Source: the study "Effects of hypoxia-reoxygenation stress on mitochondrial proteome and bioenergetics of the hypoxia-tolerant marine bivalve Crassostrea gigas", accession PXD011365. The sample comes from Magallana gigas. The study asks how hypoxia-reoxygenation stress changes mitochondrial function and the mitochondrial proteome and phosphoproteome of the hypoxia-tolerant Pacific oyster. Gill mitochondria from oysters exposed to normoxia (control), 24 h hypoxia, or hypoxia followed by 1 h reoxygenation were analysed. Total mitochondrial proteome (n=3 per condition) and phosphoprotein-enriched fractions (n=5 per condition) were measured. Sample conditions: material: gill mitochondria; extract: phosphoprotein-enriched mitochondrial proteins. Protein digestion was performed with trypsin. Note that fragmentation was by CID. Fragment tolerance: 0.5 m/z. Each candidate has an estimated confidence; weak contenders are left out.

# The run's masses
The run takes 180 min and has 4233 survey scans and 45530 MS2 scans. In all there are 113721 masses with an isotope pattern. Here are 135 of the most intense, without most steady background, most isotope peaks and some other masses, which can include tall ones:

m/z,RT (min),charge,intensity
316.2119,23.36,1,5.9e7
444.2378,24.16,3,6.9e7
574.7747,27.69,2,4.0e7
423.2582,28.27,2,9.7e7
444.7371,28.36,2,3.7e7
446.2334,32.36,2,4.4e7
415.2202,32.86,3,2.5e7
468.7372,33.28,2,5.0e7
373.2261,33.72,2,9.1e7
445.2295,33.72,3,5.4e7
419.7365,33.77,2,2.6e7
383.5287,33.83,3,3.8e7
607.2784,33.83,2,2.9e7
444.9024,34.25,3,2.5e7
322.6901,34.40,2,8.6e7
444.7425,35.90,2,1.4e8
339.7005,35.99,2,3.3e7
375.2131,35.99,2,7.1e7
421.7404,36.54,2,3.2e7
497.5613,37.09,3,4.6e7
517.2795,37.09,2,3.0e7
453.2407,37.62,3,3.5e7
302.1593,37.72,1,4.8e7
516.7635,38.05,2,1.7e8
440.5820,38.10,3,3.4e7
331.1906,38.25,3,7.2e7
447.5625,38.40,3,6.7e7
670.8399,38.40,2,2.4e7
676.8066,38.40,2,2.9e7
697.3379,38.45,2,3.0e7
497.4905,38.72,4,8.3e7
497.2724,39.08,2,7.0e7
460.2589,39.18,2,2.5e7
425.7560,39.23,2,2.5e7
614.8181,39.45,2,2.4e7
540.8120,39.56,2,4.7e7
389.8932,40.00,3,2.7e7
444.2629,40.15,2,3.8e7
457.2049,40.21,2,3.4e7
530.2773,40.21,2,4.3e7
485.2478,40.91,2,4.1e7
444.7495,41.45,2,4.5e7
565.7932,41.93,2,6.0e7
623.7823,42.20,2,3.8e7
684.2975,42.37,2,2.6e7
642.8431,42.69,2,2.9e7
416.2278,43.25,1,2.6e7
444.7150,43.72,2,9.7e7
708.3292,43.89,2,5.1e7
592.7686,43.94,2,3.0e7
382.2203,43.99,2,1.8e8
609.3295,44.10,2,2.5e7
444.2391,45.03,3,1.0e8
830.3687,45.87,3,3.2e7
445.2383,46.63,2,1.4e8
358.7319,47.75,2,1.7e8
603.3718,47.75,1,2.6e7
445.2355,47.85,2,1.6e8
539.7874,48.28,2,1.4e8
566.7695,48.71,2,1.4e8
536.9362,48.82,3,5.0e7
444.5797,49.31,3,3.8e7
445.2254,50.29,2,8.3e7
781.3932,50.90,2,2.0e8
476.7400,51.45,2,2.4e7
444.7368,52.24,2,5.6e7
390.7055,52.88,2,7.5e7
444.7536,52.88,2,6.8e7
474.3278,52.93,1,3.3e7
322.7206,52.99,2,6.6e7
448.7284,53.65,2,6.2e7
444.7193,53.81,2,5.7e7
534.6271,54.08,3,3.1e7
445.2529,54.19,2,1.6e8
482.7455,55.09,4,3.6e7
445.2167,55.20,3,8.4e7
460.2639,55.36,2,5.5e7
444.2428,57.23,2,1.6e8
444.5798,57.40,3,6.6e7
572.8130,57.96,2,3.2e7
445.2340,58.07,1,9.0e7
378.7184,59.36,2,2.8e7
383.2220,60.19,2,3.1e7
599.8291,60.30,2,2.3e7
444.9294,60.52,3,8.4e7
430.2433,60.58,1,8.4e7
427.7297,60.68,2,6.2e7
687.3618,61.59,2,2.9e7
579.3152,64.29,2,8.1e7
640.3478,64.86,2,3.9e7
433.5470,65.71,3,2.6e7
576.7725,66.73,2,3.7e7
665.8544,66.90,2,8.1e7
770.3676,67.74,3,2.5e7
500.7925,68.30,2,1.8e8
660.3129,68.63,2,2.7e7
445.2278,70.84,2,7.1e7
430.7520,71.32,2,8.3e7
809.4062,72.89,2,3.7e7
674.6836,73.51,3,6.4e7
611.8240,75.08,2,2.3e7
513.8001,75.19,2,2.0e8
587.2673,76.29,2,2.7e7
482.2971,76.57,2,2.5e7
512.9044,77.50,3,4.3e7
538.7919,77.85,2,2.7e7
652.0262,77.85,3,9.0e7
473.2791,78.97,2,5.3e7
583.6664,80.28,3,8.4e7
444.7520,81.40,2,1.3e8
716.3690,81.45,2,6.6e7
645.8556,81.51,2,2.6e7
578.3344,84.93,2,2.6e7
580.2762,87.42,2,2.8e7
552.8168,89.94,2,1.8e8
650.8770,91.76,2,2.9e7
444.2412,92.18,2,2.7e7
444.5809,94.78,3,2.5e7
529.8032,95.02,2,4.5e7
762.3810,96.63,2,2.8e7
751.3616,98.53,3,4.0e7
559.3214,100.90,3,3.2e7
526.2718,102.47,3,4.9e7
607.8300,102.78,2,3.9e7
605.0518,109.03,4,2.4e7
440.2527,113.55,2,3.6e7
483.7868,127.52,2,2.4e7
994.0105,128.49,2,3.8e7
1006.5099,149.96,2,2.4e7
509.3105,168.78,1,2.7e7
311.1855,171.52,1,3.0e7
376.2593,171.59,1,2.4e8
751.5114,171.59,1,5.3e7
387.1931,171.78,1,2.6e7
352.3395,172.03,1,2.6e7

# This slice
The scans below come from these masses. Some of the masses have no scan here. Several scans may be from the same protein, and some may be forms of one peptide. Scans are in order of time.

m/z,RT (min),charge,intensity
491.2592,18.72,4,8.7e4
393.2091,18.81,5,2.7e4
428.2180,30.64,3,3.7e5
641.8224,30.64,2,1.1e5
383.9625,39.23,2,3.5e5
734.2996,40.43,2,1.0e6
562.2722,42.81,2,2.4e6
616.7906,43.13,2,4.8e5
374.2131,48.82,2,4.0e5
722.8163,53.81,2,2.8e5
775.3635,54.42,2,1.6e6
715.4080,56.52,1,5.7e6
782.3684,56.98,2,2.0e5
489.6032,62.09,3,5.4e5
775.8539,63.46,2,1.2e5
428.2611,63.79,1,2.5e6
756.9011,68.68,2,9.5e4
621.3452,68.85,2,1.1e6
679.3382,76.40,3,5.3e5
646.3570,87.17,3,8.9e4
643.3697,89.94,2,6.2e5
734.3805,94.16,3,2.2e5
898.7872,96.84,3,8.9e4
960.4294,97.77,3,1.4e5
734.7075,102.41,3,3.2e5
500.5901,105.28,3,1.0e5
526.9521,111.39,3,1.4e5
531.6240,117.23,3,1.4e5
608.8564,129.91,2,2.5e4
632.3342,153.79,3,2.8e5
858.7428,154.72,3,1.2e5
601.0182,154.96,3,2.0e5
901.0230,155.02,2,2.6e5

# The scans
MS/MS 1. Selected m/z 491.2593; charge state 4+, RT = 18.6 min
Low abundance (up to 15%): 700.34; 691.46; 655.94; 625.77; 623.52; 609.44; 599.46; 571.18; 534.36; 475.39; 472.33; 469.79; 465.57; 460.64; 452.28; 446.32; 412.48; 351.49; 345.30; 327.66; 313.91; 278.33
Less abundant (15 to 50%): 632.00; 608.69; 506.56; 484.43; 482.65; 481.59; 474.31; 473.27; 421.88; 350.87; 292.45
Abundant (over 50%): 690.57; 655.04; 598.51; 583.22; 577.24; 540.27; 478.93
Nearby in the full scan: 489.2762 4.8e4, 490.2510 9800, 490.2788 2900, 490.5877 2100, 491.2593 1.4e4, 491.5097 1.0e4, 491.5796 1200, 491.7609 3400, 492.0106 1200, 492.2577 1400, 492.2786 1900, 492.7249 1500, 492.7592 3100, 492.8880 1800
Peptide: SKETHALGRPGQPEEVAR, firm, 99%
From: Tyrosinase copper-binding domain-containing protein (A0A8W8JJP5, Magallana gigas)
Ion assignments:
b6++ or b9+++: 327.66
y3 or b3: 345.30
y6++: 350.87
b4: 446.32
y13+++: 460.64
y4: 474.31
y4 isotope: 475.39
y15+++ or b15+++: 540.27
b5: 583.22
y11++: 598.51
b12++: 632.00
y12++: 655.04
y13++: 690.57
y6: 700.34

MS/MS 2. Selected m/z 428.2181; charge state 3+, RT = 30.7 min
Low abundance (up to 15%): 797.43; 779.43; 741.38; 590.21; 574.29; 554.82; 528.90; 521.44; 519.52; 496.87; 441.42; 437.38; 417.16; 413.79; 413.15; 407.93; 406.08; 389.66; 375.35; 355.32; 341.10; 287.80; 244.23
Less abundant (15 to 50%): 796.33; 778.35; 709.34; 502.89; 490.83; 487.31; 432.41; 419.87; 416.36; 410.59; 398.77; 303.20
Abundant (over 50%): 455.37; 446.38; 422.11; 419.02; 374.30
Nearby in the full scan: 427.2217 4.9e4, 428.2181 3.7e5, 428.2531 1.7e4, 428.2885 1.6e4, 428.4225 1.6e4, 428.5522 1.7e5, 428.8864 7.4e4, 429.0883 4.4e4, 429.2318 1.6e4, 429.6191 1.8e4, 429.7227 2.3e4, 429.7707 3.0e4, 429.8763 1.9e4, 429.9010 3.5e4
Peptide: AHLEEESIAQR, firm, 99%
From: Dolichyl-phosphate beta-glucosyltransferase (A0A8W8LEJ1, Magallana gigas)
Ion assignments:
y4++: 244.23
y5++: 287.80
y2: 303.20
b6++: 355.32
y3: 374.30
y3 isotope: 375.35
b7-H2O++: 389.66
b7++: 398.77
b8-H2O++: 446.38
b8++: 455.37
y4: 487.31
b9++: 490.83
y9-H2O++: 528.90
b10++: 554.82
y5: 574.29
b6: 709.34
b7-H2O: 778.35
b7-H2O isotope: 779.43
b7: 796.33
b7 isotope: 797.43

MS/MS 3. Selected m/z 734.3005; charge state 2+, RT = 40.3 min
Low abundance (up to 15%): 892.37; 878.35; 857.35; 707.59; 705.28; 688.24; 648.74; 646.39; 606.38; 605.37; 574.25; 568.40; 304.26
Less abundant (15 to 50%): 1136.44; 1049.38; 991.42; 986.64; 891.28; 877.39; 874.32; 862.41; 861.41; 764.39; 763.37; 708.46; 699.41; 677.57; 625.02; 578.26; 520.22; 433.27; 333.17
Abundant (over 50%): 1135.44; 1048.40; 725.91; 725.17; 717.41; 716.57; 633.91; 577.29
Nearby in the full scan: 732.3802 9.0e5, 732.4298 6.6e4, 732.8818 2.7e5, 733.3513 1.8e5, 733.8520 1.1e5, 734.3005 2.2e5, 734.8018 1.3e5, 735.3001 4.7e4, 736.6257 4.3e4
Peptide: NSMSGNNWGSEER, firm, 99%
From: Galectin (A0A8W8LBF2, Magallana gigas)
Ion assignments:
y2: 304.26
b3: 333.17
y3: 433.27
y4: 520.22
y10++: 568.40
b6-NH3: 574.25
y5: 577.29
y5 isotope: 578.26
y11++: 633.91
y12++: 677.57
b7-NH3: 688.24
b7: 705.28
prec-H2O++: 725.17
y6: 763.37
y6 isotope: 764.39
b8-NH3: 874.32
y7: 877.39
y7 isotope: 878.35
b8: 891.28
y8: 991.42
y9: 1048.40
y9 isotope: 1049.38
y10: 1135.44
y10 isotope: 1136.44

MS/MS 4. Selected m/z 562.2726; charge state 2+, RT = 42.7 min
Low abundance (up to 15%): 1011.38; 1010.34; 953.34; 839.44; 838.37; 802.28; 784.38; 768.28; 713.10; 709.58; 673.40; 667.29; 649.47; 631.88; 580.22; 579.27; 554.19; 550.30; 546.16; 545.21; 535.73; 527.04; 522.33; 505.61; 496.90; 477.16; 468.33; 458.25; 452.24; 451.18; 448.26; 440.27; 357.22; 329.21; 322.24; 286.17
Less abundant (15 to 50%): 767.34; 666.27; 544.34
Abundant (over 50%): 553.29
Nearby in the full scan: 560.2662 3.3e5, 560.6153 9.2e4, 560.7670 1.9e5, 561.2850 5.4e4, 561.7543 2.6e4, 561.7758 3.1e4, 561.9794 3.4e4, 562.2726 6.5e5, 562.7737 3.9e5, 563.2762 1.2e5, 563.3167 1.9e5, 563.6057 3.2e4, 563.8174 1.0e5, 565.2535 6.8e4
Peptide: LGDATSQEFR, firm, 99%
From: Uncharacterized protein (A0A8W8NIT9, Magallana gigas)
Ion assignments:
b3: 286.17
y2: 322.24
a4: 329.21
b4: 357.22
b5-H2O: 440.27
y3: 451.18
y3 isotope: 452.24
b5: 458.25
y8++: 477.16
y9++: 505.61
b6: 545.21
prec-H2O++: 553.29
y4: 579.27
y4 isotope: 580.22
y5: 666.27
y5 isotope: 667.29
b7: 673.40
y6: 767.34
y6 isotope: 768.28
b8-H2O: 784.38
b8: 802.28
y7: 838.37
y7 isotope: 839.44
y8: 953.34
y9: 1010.34
y9 isotope: 1011.38

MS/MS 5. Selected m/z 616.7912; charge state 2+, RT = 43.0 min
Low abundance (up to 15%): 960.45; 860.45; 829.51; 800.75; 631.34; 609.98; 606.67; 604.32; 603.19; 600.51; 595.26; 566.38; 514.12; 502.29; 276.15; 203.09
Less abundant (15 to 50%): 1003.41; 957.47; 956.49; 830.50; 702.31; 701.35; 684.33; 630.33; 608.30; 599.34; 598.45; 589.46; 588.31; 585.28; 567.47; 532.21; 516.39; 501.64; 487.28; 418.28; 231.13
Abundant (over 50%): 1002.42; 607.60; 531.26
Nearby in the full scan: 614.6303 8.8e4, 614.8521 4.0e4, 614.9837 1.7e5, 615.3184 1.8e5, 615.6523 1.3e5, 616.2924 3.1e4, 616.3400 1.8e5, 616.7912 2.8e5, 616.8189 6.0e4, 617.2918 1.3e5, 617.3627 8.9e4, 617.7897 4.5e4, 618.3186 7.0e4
Peptide: TEN(+0.98)GEAVIQDR, firm, 98%
From: Uncharacterized protein (A0A8W8NIT9, Magallana gigas)
Ion assignments:
a2: 203.09
b2: 231.13
y3: 418.28
b5-H2O: 514.12
y4: 531.26
b5: 532.21
y10++: 566.38
b6-H2O: 585.28
b6: 603.19
prec-H2O++: 607.60
y5: 630.33
y5 isotope: 631.34
b7-H2O or y6-NH3: 684.33
y6: 701.35
y7: 830.50
y9: 1002.42
y9 isotope: 1003.41

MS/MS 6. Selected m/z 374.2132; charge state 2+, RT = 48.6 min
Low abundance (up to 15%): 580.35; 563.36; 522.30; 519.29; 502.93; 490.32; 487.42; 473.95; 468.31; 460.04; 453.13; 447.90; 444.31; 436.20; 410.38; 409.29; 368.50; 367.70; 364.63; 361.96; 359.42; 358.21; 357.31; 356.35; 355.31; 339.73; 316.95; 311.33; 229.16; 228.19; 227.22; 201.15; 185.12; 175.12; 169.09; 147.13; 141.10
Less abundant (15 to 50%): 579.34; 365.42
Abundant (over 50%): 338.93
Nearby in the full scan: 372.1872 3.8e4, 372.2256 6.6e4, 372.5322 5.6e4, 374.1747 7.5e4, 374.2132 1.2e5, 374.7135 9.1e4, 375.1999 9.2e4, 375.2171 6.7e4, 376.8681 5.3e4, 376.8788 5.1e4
Peptide: APGLSFR, fair, 65%
From: Metalloendopeptidase (A0A8W8K9S0, Magallana gigas), if the peptide is right
Ion assignments:
a2: 141.10
b2: 169.09
y1: 175.12
y6++: 338.93
prec-H2O++: 365.42
y3: 409.29
y3 isotope: 410.38
y4: 522.30
y5: 579.34
y5 isotope: 580.35

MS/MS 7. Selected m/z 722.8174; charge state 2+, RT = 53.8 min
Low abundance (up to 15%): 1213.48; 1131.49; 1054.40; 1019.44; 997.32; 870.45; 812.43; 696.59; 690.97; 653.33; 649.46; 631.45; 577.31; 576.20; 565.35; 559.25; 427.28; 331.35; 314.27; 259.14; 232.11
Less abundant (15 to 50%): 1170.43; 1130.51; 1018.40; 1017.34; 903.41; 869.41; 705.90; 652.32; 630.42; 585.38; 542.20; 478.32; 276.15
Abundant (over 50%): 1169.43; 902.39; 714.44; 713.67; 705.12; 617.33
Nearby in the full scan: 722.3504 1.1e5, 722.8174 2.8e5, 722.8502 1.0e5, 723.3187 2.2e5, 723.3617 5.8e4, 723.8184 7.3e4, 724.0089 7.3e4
Peptide: FQN(+0.98)GQGC(+57.02)SSFVGR, firm, 99%
From: Metalloendopeptidase (A0A8W8K9S0, Magallana gigas)
Ion assignments:
y2: 232.11
b2-NH3: 259.14
b2: 276.15
y3-NH3: 314.27
y3: 331.35
y4: 478.32
b5-NH3: 559.25
y5: 565.35
b5: 576.20
y11++: 585.38
y12++: 649.46
y6: 652.32
prec-H2O++: 713.67
y7: 812.43
y8: 869.41
y8 isotope: 870.45
y9: 997.32
y10: 1054.40
y11: 1169.43
y11 isotope: 1170.43
b11: 1213.48

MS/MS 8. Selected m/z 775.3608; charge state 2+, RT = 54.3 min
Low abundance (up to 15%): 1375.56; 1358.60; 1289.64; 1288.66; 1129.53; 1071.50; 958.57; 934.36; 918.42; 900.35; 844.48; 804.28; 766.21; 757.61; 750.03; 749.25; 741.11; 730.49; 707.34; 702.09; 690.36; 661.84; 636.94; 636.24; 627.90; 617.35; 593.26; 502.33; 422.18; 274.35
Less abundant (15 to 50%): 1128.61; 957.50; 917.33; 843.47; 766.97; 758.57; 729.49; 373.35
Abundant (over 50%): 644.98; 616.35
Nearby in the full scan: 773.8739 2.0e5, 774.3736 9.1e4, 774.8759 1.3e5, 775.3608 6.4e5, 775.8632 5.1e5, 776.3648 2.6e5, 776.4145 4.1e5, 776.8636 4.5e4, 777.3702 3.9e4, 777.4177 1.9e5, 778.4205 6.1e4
Peptide: FNC(+57.02)GNNNINEVVR, firm, 99%
From: Galectin (A0A8W8LBF2, Magallana gigas)
Ion assignments:
y2: 274.35
y3: 373.35
b3: 422.18
y4: 502.33
b5: 593.26
y5: 616.35
y5 isotope: 617.35
y11++: 644.98
b6-NH3: 690.36
y12++: 702.09
b6: 707.34
y6: 729.49
y6 isotope: 730.49
prec-H2O++: 766.21
b7-NH3: 804.28
y7: 843.47
y7 isotope: 844.48
b8-NH3: 917.33
b8-NH3 isotope: 918.42
b8: 934.36
y8: 957.50
y8 isotope: 958.57
y9: 1071.50
y10: 1128.61
y10 isotope: 1129.53
y11: 1288.66
y11 isotope: 1289.64
b12-NH3: 1358.60
b12: 1375.56

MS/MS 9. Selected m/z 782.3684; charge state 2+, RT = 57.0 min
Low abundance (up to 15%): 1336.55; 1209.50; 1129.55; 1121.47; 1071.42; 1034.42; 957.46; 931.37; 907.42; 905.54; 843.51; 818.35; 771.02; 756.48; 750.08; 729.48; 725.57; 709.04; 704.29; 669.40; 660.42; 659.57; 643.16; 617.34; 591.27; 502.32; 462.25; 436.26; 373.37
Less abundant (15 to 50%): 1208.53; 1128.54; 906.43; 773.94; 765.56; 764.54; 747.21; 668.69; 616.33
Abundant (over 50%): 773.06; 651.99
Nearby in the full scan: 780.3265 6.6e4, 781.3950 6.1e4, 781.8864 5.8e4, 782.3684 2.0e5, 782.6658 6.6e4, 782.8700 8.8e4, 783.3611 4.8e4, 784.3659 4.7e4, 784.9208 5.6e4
Against scan 8, the neutral mass is about 14.02 Da heavier. Recurring here: scan 8's y3, y4, y5, y6, y7, y8, y9 and y10. Shifted by that mass, divided by the ion's charge: scan 8's b3 to 436.26, y11++ to 651.99, y12++ to 709.04.
Peptide: FNC(+71.04)GNNNINEVVR, good, 90%
From: Galectin (A0A8W8LBF2, Magallana gigas)
Ion assignments:
y3: 373.37
b3: 436.26
y4: 502.32
y5: 616.33
y5 isotope: 617.34
y11++: 651.99
b6-NH3: 704.29
y12++: 709.04
y6: 729.48
prec-H2O++: 773.06
b7-NH3: 818.35
y7: 843.51
b8-NH3: 931.37
y8: 957.46
a9: 1034.42
y9: 1071.42
y10: 1128.54
y10 isotope: 1129.55

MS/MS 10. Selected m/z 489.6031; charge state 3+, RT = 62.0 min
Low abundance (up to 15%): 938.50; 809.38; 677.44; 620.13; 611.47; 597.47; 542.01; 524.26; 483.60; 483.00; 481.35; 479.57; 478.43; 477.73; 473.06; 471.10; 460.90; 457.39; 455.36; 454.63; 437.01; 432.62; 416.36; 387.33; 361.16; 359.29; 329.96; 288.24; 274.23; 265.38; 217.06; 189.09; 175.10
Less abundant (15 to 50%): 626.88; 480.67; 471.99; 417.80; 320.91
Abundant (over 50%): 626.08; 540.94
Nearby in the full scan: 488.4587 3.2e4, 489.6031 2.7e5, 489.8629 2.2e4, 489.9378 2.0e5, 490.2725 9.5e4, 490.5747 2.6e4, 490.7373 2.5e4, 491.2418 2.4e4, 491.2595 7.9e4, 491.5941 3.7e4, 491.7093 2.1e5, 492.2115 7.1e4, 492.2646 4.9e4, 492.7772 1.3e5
Peptide: no peptide assigned

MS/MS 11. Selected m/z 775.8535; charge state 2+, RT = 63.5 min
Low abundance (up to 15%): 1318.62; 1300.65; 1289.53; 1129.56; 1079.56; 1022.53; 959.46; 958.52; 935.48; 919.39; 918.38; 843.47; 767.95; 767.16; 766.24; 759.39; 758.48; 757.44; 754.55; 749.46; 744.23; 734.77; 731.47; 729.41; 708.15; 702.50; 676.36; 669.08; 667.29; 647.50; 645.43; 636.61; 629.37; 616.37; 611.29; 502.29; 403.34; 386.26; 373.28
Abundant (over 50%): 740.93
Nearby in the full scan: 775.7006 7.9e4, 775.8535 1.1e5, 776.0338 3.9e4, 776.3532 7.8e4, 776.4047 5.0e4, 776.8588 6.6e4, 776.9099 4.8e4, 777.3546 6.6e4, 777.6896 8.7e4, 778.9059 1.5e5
Against scan 8, the neutral mass is about 0.99 Da heavier. Shared peaks include scan 8's y3, y4, y5, y6, y7, y11++ and y12++.
Peptide: FNC(+57.02)GNN(+0.98)NINEVVR, good, 95%
From: Galectin (A0A8W8LBF2, Magallana gigas)
Ion assignments:
y3: 373.28
y4: 502.29
y5: 616.37
y11++: 645.43
y12++: 702.50
b6: 708.15
y6: 729.41
prec-H2O++: 767.16
y7: 843.47
b8-NH3: 918.38
b8-NH3 isotope: 919.39
b8: 935.48
y8: 958.52
y8 isotope: 959.46
y10: 1129.56

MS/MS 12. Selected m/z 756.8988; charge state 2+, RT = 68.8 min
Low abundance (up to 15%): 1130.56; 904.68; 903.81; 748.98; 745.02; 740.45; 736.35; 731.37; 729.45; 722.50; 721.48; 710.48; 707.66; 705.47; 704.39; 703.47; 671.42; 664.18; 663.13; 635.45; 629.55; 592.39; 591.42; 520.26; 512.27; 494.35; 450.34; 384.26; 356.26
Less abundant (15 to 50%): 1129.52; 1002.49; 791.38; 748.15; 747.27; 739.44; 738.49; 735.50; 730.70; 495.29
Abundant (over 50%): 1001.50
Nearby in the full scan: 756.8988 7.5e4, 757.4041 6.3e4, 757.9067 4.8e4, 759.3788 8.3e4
Peptide: IGNVQPISLANGC(+57.02)R(+14.02), good, 85%
From: Metalloendopeptidase (A0A8W8K9S0, Magallana gigas)
Ion assignments:
a4: 356.26
b4: 384.26
b5-H2O: 494.35
b5-NH3: 495.29
b5: 512.27
y4: 520.26
b6-H2O or y5: 591.42
y6: 704.39
prec-H2O++: 748.15
y7: 791.38
y9: 1001.50
y9 isotope: 1002.49
y10: 1129.52
y10 isotope: 1130.56

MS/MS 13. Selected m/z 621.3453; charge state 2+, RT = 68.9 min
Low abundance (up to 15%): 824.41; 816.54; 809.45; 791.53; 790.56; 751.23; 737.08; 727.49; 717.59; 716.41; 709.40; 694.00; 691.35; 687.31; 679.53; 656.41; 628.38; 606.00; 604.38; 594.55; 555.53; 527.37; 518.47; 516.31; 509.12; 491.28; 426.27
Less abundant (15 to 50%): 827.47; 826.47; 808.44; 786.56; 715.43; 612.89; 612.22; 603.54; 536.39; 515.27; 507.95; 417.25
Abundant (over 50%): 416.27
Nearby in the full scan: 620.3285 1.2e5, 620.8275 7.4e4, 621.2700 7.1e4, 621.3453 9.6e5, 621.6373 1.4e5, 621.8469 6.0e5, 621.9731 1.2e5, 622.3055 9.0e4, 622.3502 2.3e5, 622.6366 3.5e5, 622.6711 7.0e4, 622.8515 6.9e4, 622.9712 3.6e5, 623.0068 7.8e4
Peptide: GLGPTTSLVPGSR, firm, 99%
From: Uncharacterized protein (A0A8W8NIT9, Magallana gigas)
Ion assignments:
y4: 416.27
y4 isotope: 417.25
b5: 426.27
y10++: 507.95
y5: 515.27
y5 isotope: 516.31
b6: 527.37
y11++: 536.39
prec-H2O++: 612.22
y6: 628.38
b8-H2O: 709.40
y7: 715.43
y7 isotope: 716.41
b8: 727.49
b9-H2O: 808.44
b9-H2O isotope: 809.45
y8: 816.54
b9: 826.47
b9 isotope: 827.47

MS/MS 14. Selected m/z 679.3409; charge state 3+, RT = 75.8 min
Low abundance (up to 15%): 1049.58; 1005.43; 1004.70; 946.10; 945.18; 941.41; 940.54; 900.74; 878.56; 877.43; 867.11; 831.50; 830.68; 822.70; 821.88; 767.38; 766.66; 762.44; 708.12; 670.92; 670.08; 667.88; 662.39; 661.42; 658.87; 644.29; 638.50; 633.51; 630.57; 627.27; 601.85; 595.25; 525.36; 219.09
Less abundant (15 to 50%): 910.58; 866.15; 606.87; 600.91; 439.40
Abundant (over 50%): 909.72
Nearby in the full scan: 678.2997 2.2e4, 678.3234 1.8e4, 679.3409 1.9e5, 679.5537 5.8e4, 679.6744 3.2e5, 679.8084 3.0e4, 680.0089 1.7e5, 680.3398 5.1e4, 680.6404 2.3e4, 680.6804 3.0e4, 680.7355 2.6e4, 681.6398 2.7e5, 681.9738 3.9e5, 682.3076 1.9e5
Peptide: FASAQQQLLGDPDFNKEK, firm, 99%
From: Gamma-glutamyltranspeptidase 1 (A0A8W8LF55, Magallana gigas)
Ion assignments:
b2: 219.09
y7++: 439.40
y9++: 525.36
y16-H2O+++: 600.91
y16+++: 606.87
y11++: 638.50
y6-H2O: 762.44
y13++: 766.66
y14++: 830.68
y15++: 866.15
y7: 877.43
y7 isotope: 878.56
y16++: 909.72
y17++: 945.18
y9: 1049.58

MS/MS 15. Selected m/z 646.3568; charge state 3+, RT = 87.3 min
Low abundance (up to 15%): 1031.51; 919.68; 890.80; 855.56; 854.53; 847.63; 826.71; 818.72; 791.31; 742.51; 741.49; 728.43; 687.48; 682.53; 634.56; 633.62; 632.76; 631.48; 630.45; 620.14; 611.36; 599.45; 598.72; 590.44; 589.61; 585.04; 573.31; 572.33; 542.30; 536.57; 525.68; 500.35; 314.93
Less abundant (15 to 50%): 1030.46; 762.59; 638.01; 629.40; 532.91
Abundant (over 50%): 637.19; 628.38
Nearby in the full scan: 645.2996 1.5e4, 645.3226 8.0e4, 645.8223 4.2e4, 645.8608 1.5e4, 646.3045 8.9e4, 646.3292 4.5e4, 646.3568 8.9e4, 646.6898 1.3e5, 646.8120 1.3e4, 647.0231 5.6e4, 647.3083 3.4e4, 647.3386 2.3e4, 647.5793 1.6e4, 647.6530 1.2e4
Peptide: VGEQC(+57.02)GNKPLLIPGDLVK, firm, 99%
From: Tyrosinase copper-binding domain-containing protein (A0A8W8JJP5, Magallana gigas)
Ion assignments:
y6++: 314.93
y10++: 532.91
b10++: 542.30
b11++: 598.72
y6-NH3: 611.36
y6: 628.38
y6 isotope: 629.40
y13++: 682.53
b7-NH3: 728.43
y7: 741.49
y7 isotope: 742.51
y14++: 762.59
y15++: 826.71
y8: 854.53
y17++: 919.68

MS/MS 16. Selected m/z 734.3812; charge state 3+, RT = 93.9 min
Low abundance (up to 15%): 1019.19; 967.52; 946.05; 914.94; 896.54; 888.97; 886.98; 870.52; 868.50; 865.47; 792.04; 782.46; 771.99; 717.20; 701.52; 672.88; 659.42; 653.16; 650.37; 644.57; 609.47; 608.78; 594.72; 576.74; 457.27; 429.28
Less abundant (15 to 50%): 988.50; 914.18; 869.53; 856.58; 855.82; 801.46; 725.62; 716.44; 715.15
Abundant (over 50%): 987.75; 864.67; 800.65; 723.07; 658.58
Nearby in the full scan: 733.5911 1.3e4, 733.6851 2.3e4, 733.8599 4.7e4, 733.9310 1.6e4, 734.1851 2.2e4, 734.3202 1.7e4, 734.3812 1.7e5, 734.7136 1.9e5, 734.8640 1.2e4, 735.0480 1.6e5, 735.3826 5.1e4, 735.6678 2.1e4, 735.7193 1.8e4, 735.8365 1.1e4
Peptide: QVFVQGNIPNHANGFGINFK, firm, 99%
From: Galectin (A0A8W8LBF2, Magallana gigas)
Ion assignments:
b4-NH3: 457.27
y16+++: 576.74
b12-H2O++: 644.57
y12++: 658.58
b13-H2O++: 701.52
y13++: 715.15
y6: 725.62
y14++: 771.99
y7: 782.46
y15++: 800.65
y16++: 864.67
b8-H2O: 868.50
b8-NH3: 869.53
b8-NH3 isotope: 870.52
y8: 896.54
y17++: 914.18
y9: 967.52
y18++: 987.75
b19-H2O++: 1019.19

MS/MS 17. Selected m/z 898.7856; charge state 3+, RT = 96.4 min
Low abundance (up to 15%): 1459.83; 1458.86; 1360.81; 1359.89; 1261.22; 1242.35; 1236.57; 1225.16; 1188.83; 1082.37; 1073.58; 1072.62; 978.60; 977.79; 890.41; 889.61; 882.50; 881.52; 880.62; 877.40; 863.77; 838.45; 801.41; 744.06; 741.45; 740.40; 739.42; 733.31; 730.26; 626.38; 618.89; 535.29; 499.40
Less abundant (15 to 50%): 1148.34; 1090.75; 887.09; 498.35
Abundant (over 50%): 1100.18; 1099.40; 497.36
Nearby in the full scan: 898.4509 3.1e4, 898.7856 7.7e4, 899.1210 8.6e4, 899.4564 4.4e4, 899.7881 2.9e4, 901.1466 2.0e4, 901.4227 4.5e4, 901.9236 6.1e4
Peptide: no confident match

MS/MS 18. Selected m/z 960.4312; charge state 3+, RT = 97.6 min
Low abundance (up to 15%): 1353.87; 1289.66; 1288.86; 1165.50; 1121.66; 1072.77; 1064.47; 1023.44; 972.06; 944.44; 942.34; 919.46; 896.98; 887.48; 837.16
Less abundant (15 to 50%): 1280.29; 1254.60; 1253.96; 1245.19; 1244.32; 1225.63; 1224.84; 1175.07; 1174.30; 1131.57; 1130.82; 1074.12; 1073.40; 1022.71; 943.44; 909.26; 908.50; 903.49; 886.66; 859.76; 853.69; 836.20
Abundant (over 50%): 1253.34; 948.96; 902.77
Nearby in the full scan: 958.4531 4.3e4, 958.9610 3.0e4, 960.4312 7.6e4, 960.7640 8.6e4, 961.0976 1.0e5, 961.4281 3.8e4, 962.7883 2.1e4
Peptide: GVFAGTSDTTGNTPHPMDC(+57.02)TDMVIGAAR, good, 90%
From: Uncharacterized protein (A0A8W8NIT9, Magallana gigas)
Ion assignments:
y16++: 886.66
b10-H2O: 919.46
y17++: 943.44
y18++: 972.06
y19++: 1022.71
y21++: 1130.82
y22++: 1174.30
y23++: 1224.84
y24++ or b24++: 1253.34
y25++: 1288.86

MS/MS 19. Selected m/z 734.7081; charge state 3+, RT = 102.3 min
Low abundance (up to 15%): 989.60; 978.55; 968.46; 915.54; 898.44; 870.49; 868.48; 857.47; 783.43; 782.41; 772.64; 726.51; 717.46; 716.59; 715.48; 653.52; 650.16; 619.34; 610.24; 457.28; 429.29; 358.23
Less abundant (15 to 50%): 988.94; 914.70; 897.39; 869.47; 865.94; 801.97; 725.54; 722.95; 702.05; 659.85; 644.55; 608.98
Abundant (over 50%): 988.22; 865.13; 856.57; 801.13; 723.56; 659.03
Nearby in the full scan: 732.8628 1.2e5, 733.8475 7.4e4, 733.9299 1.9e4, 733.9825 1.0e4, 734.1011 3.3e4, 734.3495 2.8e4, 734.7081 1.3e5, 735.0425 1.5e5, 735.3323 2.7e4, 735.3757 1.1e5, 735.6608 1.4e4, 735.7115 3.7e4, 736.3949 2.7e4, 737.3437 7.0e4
Compared with scan 16, this peptide measures about 0.98 Da heavier. Recurring here: scan 16's y6, y7, y12++, y13++, y15++, y16++ and y18++.
Peptide: QVFVQGNIPNHAN(+0.98)GFGINFK, good, 85% or QVFVQGNIPNHANGFGIN(+0.98)FK, speculative, 5%
The peaks do not settle the modification site.
From: Galectin (A0A8W8LBF2, Magallana gigas)
Ion assignments (best match):
b3-NH3: 358.23
b4-NH3: 457.28
b11-H2O++: 608.98
y11++ or y17+++: 610.24
b12-H2O++: 644.55
b12++: 653.52
y12++: 659.03
b13-H2O++: 702.05
y13++: 715.48
y6: 725.54
y14++: 772.64
y7: 782.41
y7 isotope: 783.43
y15++: 801.13
y16++: 865.13
b8-H2O: 868.48
b8-NH3: 869.47
b8-NH3 isotope: 870.49
y8: 897.39
y17++: 914.70
y9: 968.46
y18++: 988.22

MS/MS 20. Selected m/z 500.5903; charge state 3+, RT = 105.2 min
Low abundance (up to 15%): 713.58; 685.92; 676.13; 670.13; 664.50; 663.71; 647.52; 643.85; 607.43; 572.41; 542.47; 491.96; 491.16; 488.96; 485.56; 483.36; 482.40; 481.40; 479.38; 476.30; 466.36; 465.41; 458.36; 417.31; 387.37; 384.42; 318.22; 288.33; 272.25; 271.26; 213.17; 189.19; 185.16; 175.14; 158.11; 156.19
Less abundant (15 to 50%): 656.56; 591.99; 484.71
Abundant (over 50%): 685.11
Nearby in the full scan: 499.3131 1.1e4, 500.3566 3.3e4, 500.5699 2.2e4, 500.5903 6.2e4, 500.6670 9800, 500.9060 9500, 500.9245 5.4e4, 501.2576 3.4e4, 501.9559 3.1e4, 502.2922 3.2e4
Peptide: MGEVTFDKIFGQK, firm, 99%
From: Uncharacterized protein (A0A8W8JRV6, Magallana gigas)
Ion assignments:
y4: 479.38
y8++: 491.96
y9++: 542.47
y10++: 591.99
y11++: 656.56
y12++: 685.11

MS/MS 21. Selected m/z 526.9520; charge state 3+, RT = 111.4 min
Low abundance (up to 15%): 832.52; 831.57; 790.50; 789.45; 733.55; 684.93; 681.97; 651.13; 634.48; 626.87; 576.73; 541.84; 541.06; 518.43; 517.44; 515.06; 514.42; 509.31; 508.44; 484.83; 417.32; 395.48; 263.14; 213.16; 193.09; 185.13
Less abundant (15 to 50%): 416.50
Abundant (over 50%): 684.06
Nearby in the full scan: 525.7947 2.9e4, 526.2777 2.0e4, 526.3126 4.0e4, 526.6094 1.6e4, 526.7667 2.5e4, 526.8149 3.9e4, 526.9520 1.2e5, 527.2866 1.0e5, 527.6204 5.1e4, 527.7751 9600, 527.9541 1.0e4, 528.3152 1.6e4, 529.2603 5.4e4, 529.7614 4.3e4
Peptide: LVVDEEFLPFKDK, firm, 99%
From: Arginine-hydroxylase NDUFAF5, mitochondrial (CGI_10027856, K1QTQ5, Magallana gigas)
Ion assignments:
a2: 185.13
b2: 213.16
b7++: 416.50
y11++: 684.06
y12++: 733.55

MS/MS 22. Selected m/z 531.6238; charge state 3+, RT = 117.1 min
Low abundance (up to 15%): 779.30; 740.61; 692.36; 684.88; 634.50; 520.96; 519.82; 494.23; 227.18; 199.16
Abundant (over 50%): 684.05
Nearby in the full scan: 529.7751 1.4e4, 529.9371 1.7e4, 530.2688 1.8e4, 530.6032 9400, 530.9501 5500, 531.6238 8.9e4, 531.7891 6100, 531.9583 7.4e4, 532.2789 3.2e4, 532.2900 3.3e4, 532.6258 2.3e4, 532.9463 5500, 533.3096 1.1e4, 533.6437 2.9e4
Peptide: LIVDEEFLPFKDK, good, 90%
From: a variant or close relative of Arginine-hydroxylase NDUFAF5, mitochondrial (CGI_10027856, K1QTQ5, Magallana gigas)
Ion assignments:
a2: 199.16
b2: 227.18
y11++: 684.05
y12++: 740.61

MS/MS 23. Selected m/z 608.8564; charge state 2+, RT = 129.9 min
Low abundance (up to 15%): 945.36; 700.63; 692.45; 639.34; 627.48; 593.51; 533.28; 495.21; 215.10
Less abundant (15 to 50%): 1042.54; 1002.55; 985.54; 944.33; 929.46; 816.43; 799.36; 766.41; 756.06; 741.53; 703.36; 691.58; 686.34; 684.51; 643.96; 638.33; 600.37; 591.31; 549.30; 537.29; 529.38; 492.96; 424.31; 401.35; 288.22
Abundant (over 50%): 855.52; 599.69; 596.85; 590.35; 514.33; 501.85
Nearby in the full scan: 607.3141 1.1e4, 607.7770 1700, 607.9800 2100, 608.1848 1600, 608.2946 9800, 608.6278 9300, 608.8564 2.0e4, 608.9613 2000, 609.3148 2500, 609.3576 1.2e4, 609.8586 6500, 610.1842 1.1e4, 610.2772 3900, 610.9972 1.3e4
Peptide: DVFNGGIILLR, firm, 99%
From: 26S proteasome regulatory subunit RPN2 C-terminal domain-containing protein (A0A8W8IJG1, Magallana gigas)
Ion assignments:
b2: 215.10
y2: 288.22
y3: 401.35
y9++: 501.85
y4: 514.33
b5: 533.28
b6: 590.35
prec-H2O++: 599.69
y5: 627.48
y6: 684.51
b7-NH3: 686.34
b7: 703.36
y7: 741.53
b8: 816.43
y8: 855.52
b9: 929.46
y9-NH3: 985.54
y9: 1002.55
b10: 1042.54

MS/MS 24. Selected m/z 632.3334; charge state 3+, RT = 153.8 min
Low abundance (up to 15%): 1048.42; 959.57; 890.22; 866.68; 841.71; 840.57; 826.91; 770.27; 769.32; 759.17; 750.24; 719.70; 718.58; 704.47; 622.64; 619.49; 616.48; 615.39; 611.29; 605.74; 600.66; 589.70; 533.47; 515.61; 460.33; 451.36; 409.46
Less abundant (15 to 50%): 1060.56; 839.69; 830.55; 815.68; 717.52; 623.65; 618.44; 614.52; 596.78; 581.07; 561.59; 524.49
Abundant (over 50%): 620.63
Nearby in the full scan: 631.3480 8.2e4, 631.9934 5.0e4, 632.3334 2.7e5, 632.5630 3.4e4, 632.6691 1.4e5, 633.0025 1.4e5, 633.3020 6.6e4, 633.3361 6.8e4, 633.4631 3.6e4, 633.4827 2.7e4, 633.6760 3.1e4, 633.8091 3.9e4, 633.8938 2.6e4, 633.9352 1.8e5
Peptide: QNDVQHLTELVEQITK, firm, 99%
From: ADP-ribosylhydrolase ARH3 (A0A8W8ISW5, Magallana gigas)
Ion assignments:
b9-H2O++: 524.49
b9++: 533.47
b10-H2O++: 581.07
b10++ or y15+++: 589.70
y5: 618.44
y5 isotope: 619.49
y6: 717.52
y6 isotope: 718.58
b13-H2O++: 759.17
b14-H2O++: 815.68
y14++: 826.91
y7: 830.55
y8: 959.57
y9: 1060.56

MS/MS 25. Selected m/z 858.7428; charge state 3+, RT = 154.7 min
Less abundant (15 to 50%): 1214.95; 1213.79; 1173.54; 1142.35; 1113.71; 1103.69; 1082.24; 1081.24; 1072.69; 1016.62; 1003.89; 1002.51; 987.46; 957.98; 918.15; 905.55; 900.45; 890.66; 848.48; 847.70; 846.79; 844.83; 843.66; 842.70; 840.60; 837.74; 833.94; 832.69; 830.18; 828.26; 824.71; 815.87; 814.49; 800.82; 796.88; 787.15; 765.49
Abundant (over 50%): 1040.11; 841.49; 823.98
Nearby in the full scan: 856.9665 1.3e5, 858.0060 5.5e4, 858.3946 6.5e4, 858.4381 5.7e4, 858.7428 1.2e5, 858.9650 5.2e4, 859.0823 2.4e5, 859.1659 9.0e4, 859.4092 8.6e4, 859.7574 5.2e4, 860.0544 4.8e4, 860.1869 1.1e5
Peptide: no reliable match

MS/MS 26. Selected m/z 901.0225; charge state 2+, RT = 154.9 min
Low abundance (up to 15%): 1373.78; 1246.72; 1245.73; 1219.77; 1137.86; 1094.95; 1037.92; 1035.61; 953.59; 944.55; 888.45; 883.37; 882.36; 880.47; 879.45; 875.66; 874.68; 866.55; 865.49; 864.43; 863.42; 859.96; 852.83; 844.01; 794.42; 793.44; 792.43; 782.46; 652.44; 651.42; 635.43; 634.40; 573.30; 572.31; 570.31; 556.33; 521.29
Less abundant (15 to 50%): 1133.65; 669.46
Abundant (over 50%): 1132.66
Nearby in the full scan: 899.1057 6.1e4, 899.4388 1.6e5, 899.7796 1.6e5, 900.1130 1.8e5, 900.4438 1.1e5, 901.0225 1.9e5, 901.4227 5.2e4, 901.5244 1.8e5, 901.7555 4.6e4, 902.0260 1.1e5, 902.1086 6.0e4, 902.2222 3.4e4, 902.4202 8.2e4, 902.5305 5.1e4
Peptide: VNTLQIPPGVSIFFIR, firm, 99%
From: Galectin (A0A8W8LBF2, Magallana gigas)
Ion assignments:
b5: 556.33
b6-H2O: 651.42
b6: 669.46
y6: 782.46
y9: 1035.61
y10: 1132.66
y10 isotope: 1133.65
b12: 1219.77
y11: 1245.73
y11 isotope: 1246.72
y12: 1373.78

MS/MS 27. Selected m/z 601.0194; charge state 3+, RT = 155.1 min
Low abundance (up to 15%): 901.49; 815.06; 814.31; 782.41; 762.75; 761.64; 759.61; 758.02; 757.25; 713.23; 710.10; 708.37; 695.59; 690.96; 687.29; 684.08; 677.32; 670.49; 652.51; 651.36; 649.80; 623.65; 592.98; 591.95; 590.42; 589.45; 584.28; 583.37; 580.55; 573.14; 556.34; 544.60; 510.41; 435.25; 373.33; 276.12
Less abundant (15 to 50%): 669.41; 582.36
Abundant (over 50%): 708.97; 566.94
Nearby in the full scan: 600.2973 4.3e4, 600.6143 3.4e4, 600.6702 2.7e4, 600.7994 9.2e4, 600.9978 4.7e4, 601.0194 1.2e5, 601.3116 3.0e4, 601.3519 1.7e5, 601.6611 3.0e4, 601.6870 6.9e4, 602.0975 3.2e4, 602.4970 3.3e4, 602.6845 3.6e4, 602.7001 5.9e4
The same neutral mass as scan 26, at another charge and at about the same time. Recurring here: scan 26's b5, b6 and y6.
Peptide: VNTLQIPPGVSIFFIR, good, 90%
From: Galectin (A0A8W8LBF2, Magallana gigas)
Ion assignments:
y3: 435.25
b5: 556.34
y10++: 566.94
y4: 582.36
b6-H2O: 651.36
b6-H2O isotope: 652.51
b6: 669.41
b6 isotope: 670.49
b13++: 684.08
y6: 782.41
b15++: 814.31

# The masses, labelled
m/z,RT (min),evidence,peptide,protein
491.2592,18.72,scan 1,SKETHALGRPGQPEEVAR,Tyrosinase copper-binding domain-containing protein (A0A8W8JJP5)
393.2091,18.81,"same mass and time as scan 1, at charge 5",SKETHALGRPGQPEEVAR,Tyrosinase copper-binding domain-containing protein (A0A8W8JJP5)
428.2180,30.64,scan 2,AHLEEESIAQR,Dolichyl-phosphate beta-glucosyltransferase (A0A8W8LEJ1)
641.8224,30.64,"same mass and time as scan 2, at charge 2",AHLEEESIAQR,Dolichyl-phosphate beta-glucosyltransferase (A0A8W8LEJ1)
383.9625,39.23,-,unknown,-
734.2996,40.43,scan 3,NSMSGNNWGSEER,Galectin (A0A8W8LBF2)
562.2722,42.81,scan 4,LGDATSQEFR,Uncharacterized protein (A0A8W8NIT9)
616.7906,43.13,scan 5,TEN(+0.98)GEAVIQDR,Uncharacterized protein (A0A8W8NIT9)
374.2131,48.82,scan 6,APGLSFR (uncertain),"Metalloendopeptidase (A0A8W8K9S0), if the peptide is right"
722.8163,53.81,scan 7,FQN(+0.98)GQGC(+57.02)SSFVGR,Metalloendopeptidase (A0A8W8K9S0)
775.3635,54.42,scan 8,FNC(+57.02)GNNNINEVVR,Galectin (A0A8W8LBF2)
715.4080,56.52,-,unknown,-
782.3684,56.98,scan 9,FNC(+71.04)GNNNINEVVR,Galectin (A0A8W8LBF2)
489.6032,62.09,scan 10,unknown,-
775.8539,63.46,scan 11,FNC(+57.02)GNN(+0.98)NINEVVR,Galectin (A0A8W8LBF2)
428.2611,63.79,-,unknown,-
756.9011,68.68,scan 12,IGNVQPISLANGC(+57.02)R(+14.02),Metalloendopeptidase (A0A8W8K9S0)
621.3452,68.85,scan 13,GLGPTTSLVPGSR,Uncharacterized protein (A0A8W8NIT9)
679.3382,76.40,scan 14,FASAQQQLLGDPDFNKEK,Gamma-glutamyltranspeptidase 1 (A0A8W8LF55)
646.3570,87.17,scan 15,VGEQC(+57.02)GNKPLLIPGDLVK,Tyrosinase copper-binding domain-containing protein (A0A8W8JJP5)
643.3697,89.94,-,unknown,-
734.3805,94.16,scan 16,QVFVQGNIPNHANGFGINFK,Galectin (A0A8W8LBF2)
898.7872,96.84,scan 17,unknown,-
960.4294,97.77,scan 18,GVFAGTSDTTGNTPHPMDC(+57.02)TDMVIGAAR,Uncharacterized protein (A0A8W8NIT9)
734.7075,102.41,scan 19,QVFVQGNIPNHAN(+0.98)GFGINFK (site uncertain),Galectin (A0A8W8LBF2)
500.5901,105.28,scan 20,MGEVTFDKIFGQK,Uncharacterized protein (A0A8W8JRV6)
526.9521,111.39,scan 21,LVVDEEFLPFKDK,"Arginine-hydroxylase NDUFAF5, mitochondrial (K1QTQ5)"
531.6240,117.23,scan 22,LIVDEEFLPFKDK,"a variant or close relative of Arginine-hydroxylase NDUFAF5, mitochondrial (K1QTQ5)"
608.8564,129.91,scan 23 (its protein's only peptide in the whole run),DVFNGGIILLR,26S proteasome regulatory subunit RPN2 C-terminal domain-containing protein (A0A8W8IJG1) (rests on one peptide)
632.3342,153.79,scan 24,QNDVQHLTELVEQITK,ADP-ribosylhydrolase ARH3 (A0A8W8ISW5)
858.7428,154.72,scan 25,unknown,-
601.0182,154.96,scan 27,VNTLQIPPGVSIFFIR,Galectin (A0A8W8LBF2)
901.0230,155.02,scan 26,VNTLQIPPGVSIFFIR,Galectin (A0A8W8LBF2)

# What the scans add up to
- Scans 1 and 15: 2 peptides of Tyrosinase copper-binding domain-containing protein (A0A8W8JJP5, Magallana gigas). These scans cover residues 50-67 and 210-227 of its 1161 residues.
- Scans 3, 8, 9, 11, 16, 19, 26 and 27: 4 peptides of Galectin (A0A8W8LBF2, Magallana gigas). These scans cover residues 28-47, 128-143 and 226-251 of its 314 residues.
- Scans 4, 5, 13 and 18: 4 peptides of Uncharacterized protein (A0A8W8NIT9, Magallana gigas). These scans cover residues 63-75, 1047-1074, 1268-1278 and 1398-1407 of its 1608 residues.
- Scans 7 and 12: 2 peptides of Metalloendopeptidase (A0A8W8K9S0, Magallana gigas). These scans cover residues 153-179 of its 458 residues. Scan 6 may belong here too.
- Scans 21 and 22: 2 peptides of Arginine-hydroxylase NDUFAF5, mitochondrial (CGI_10027856, K1QTQ5, Magallana gigas) or of its close relatives.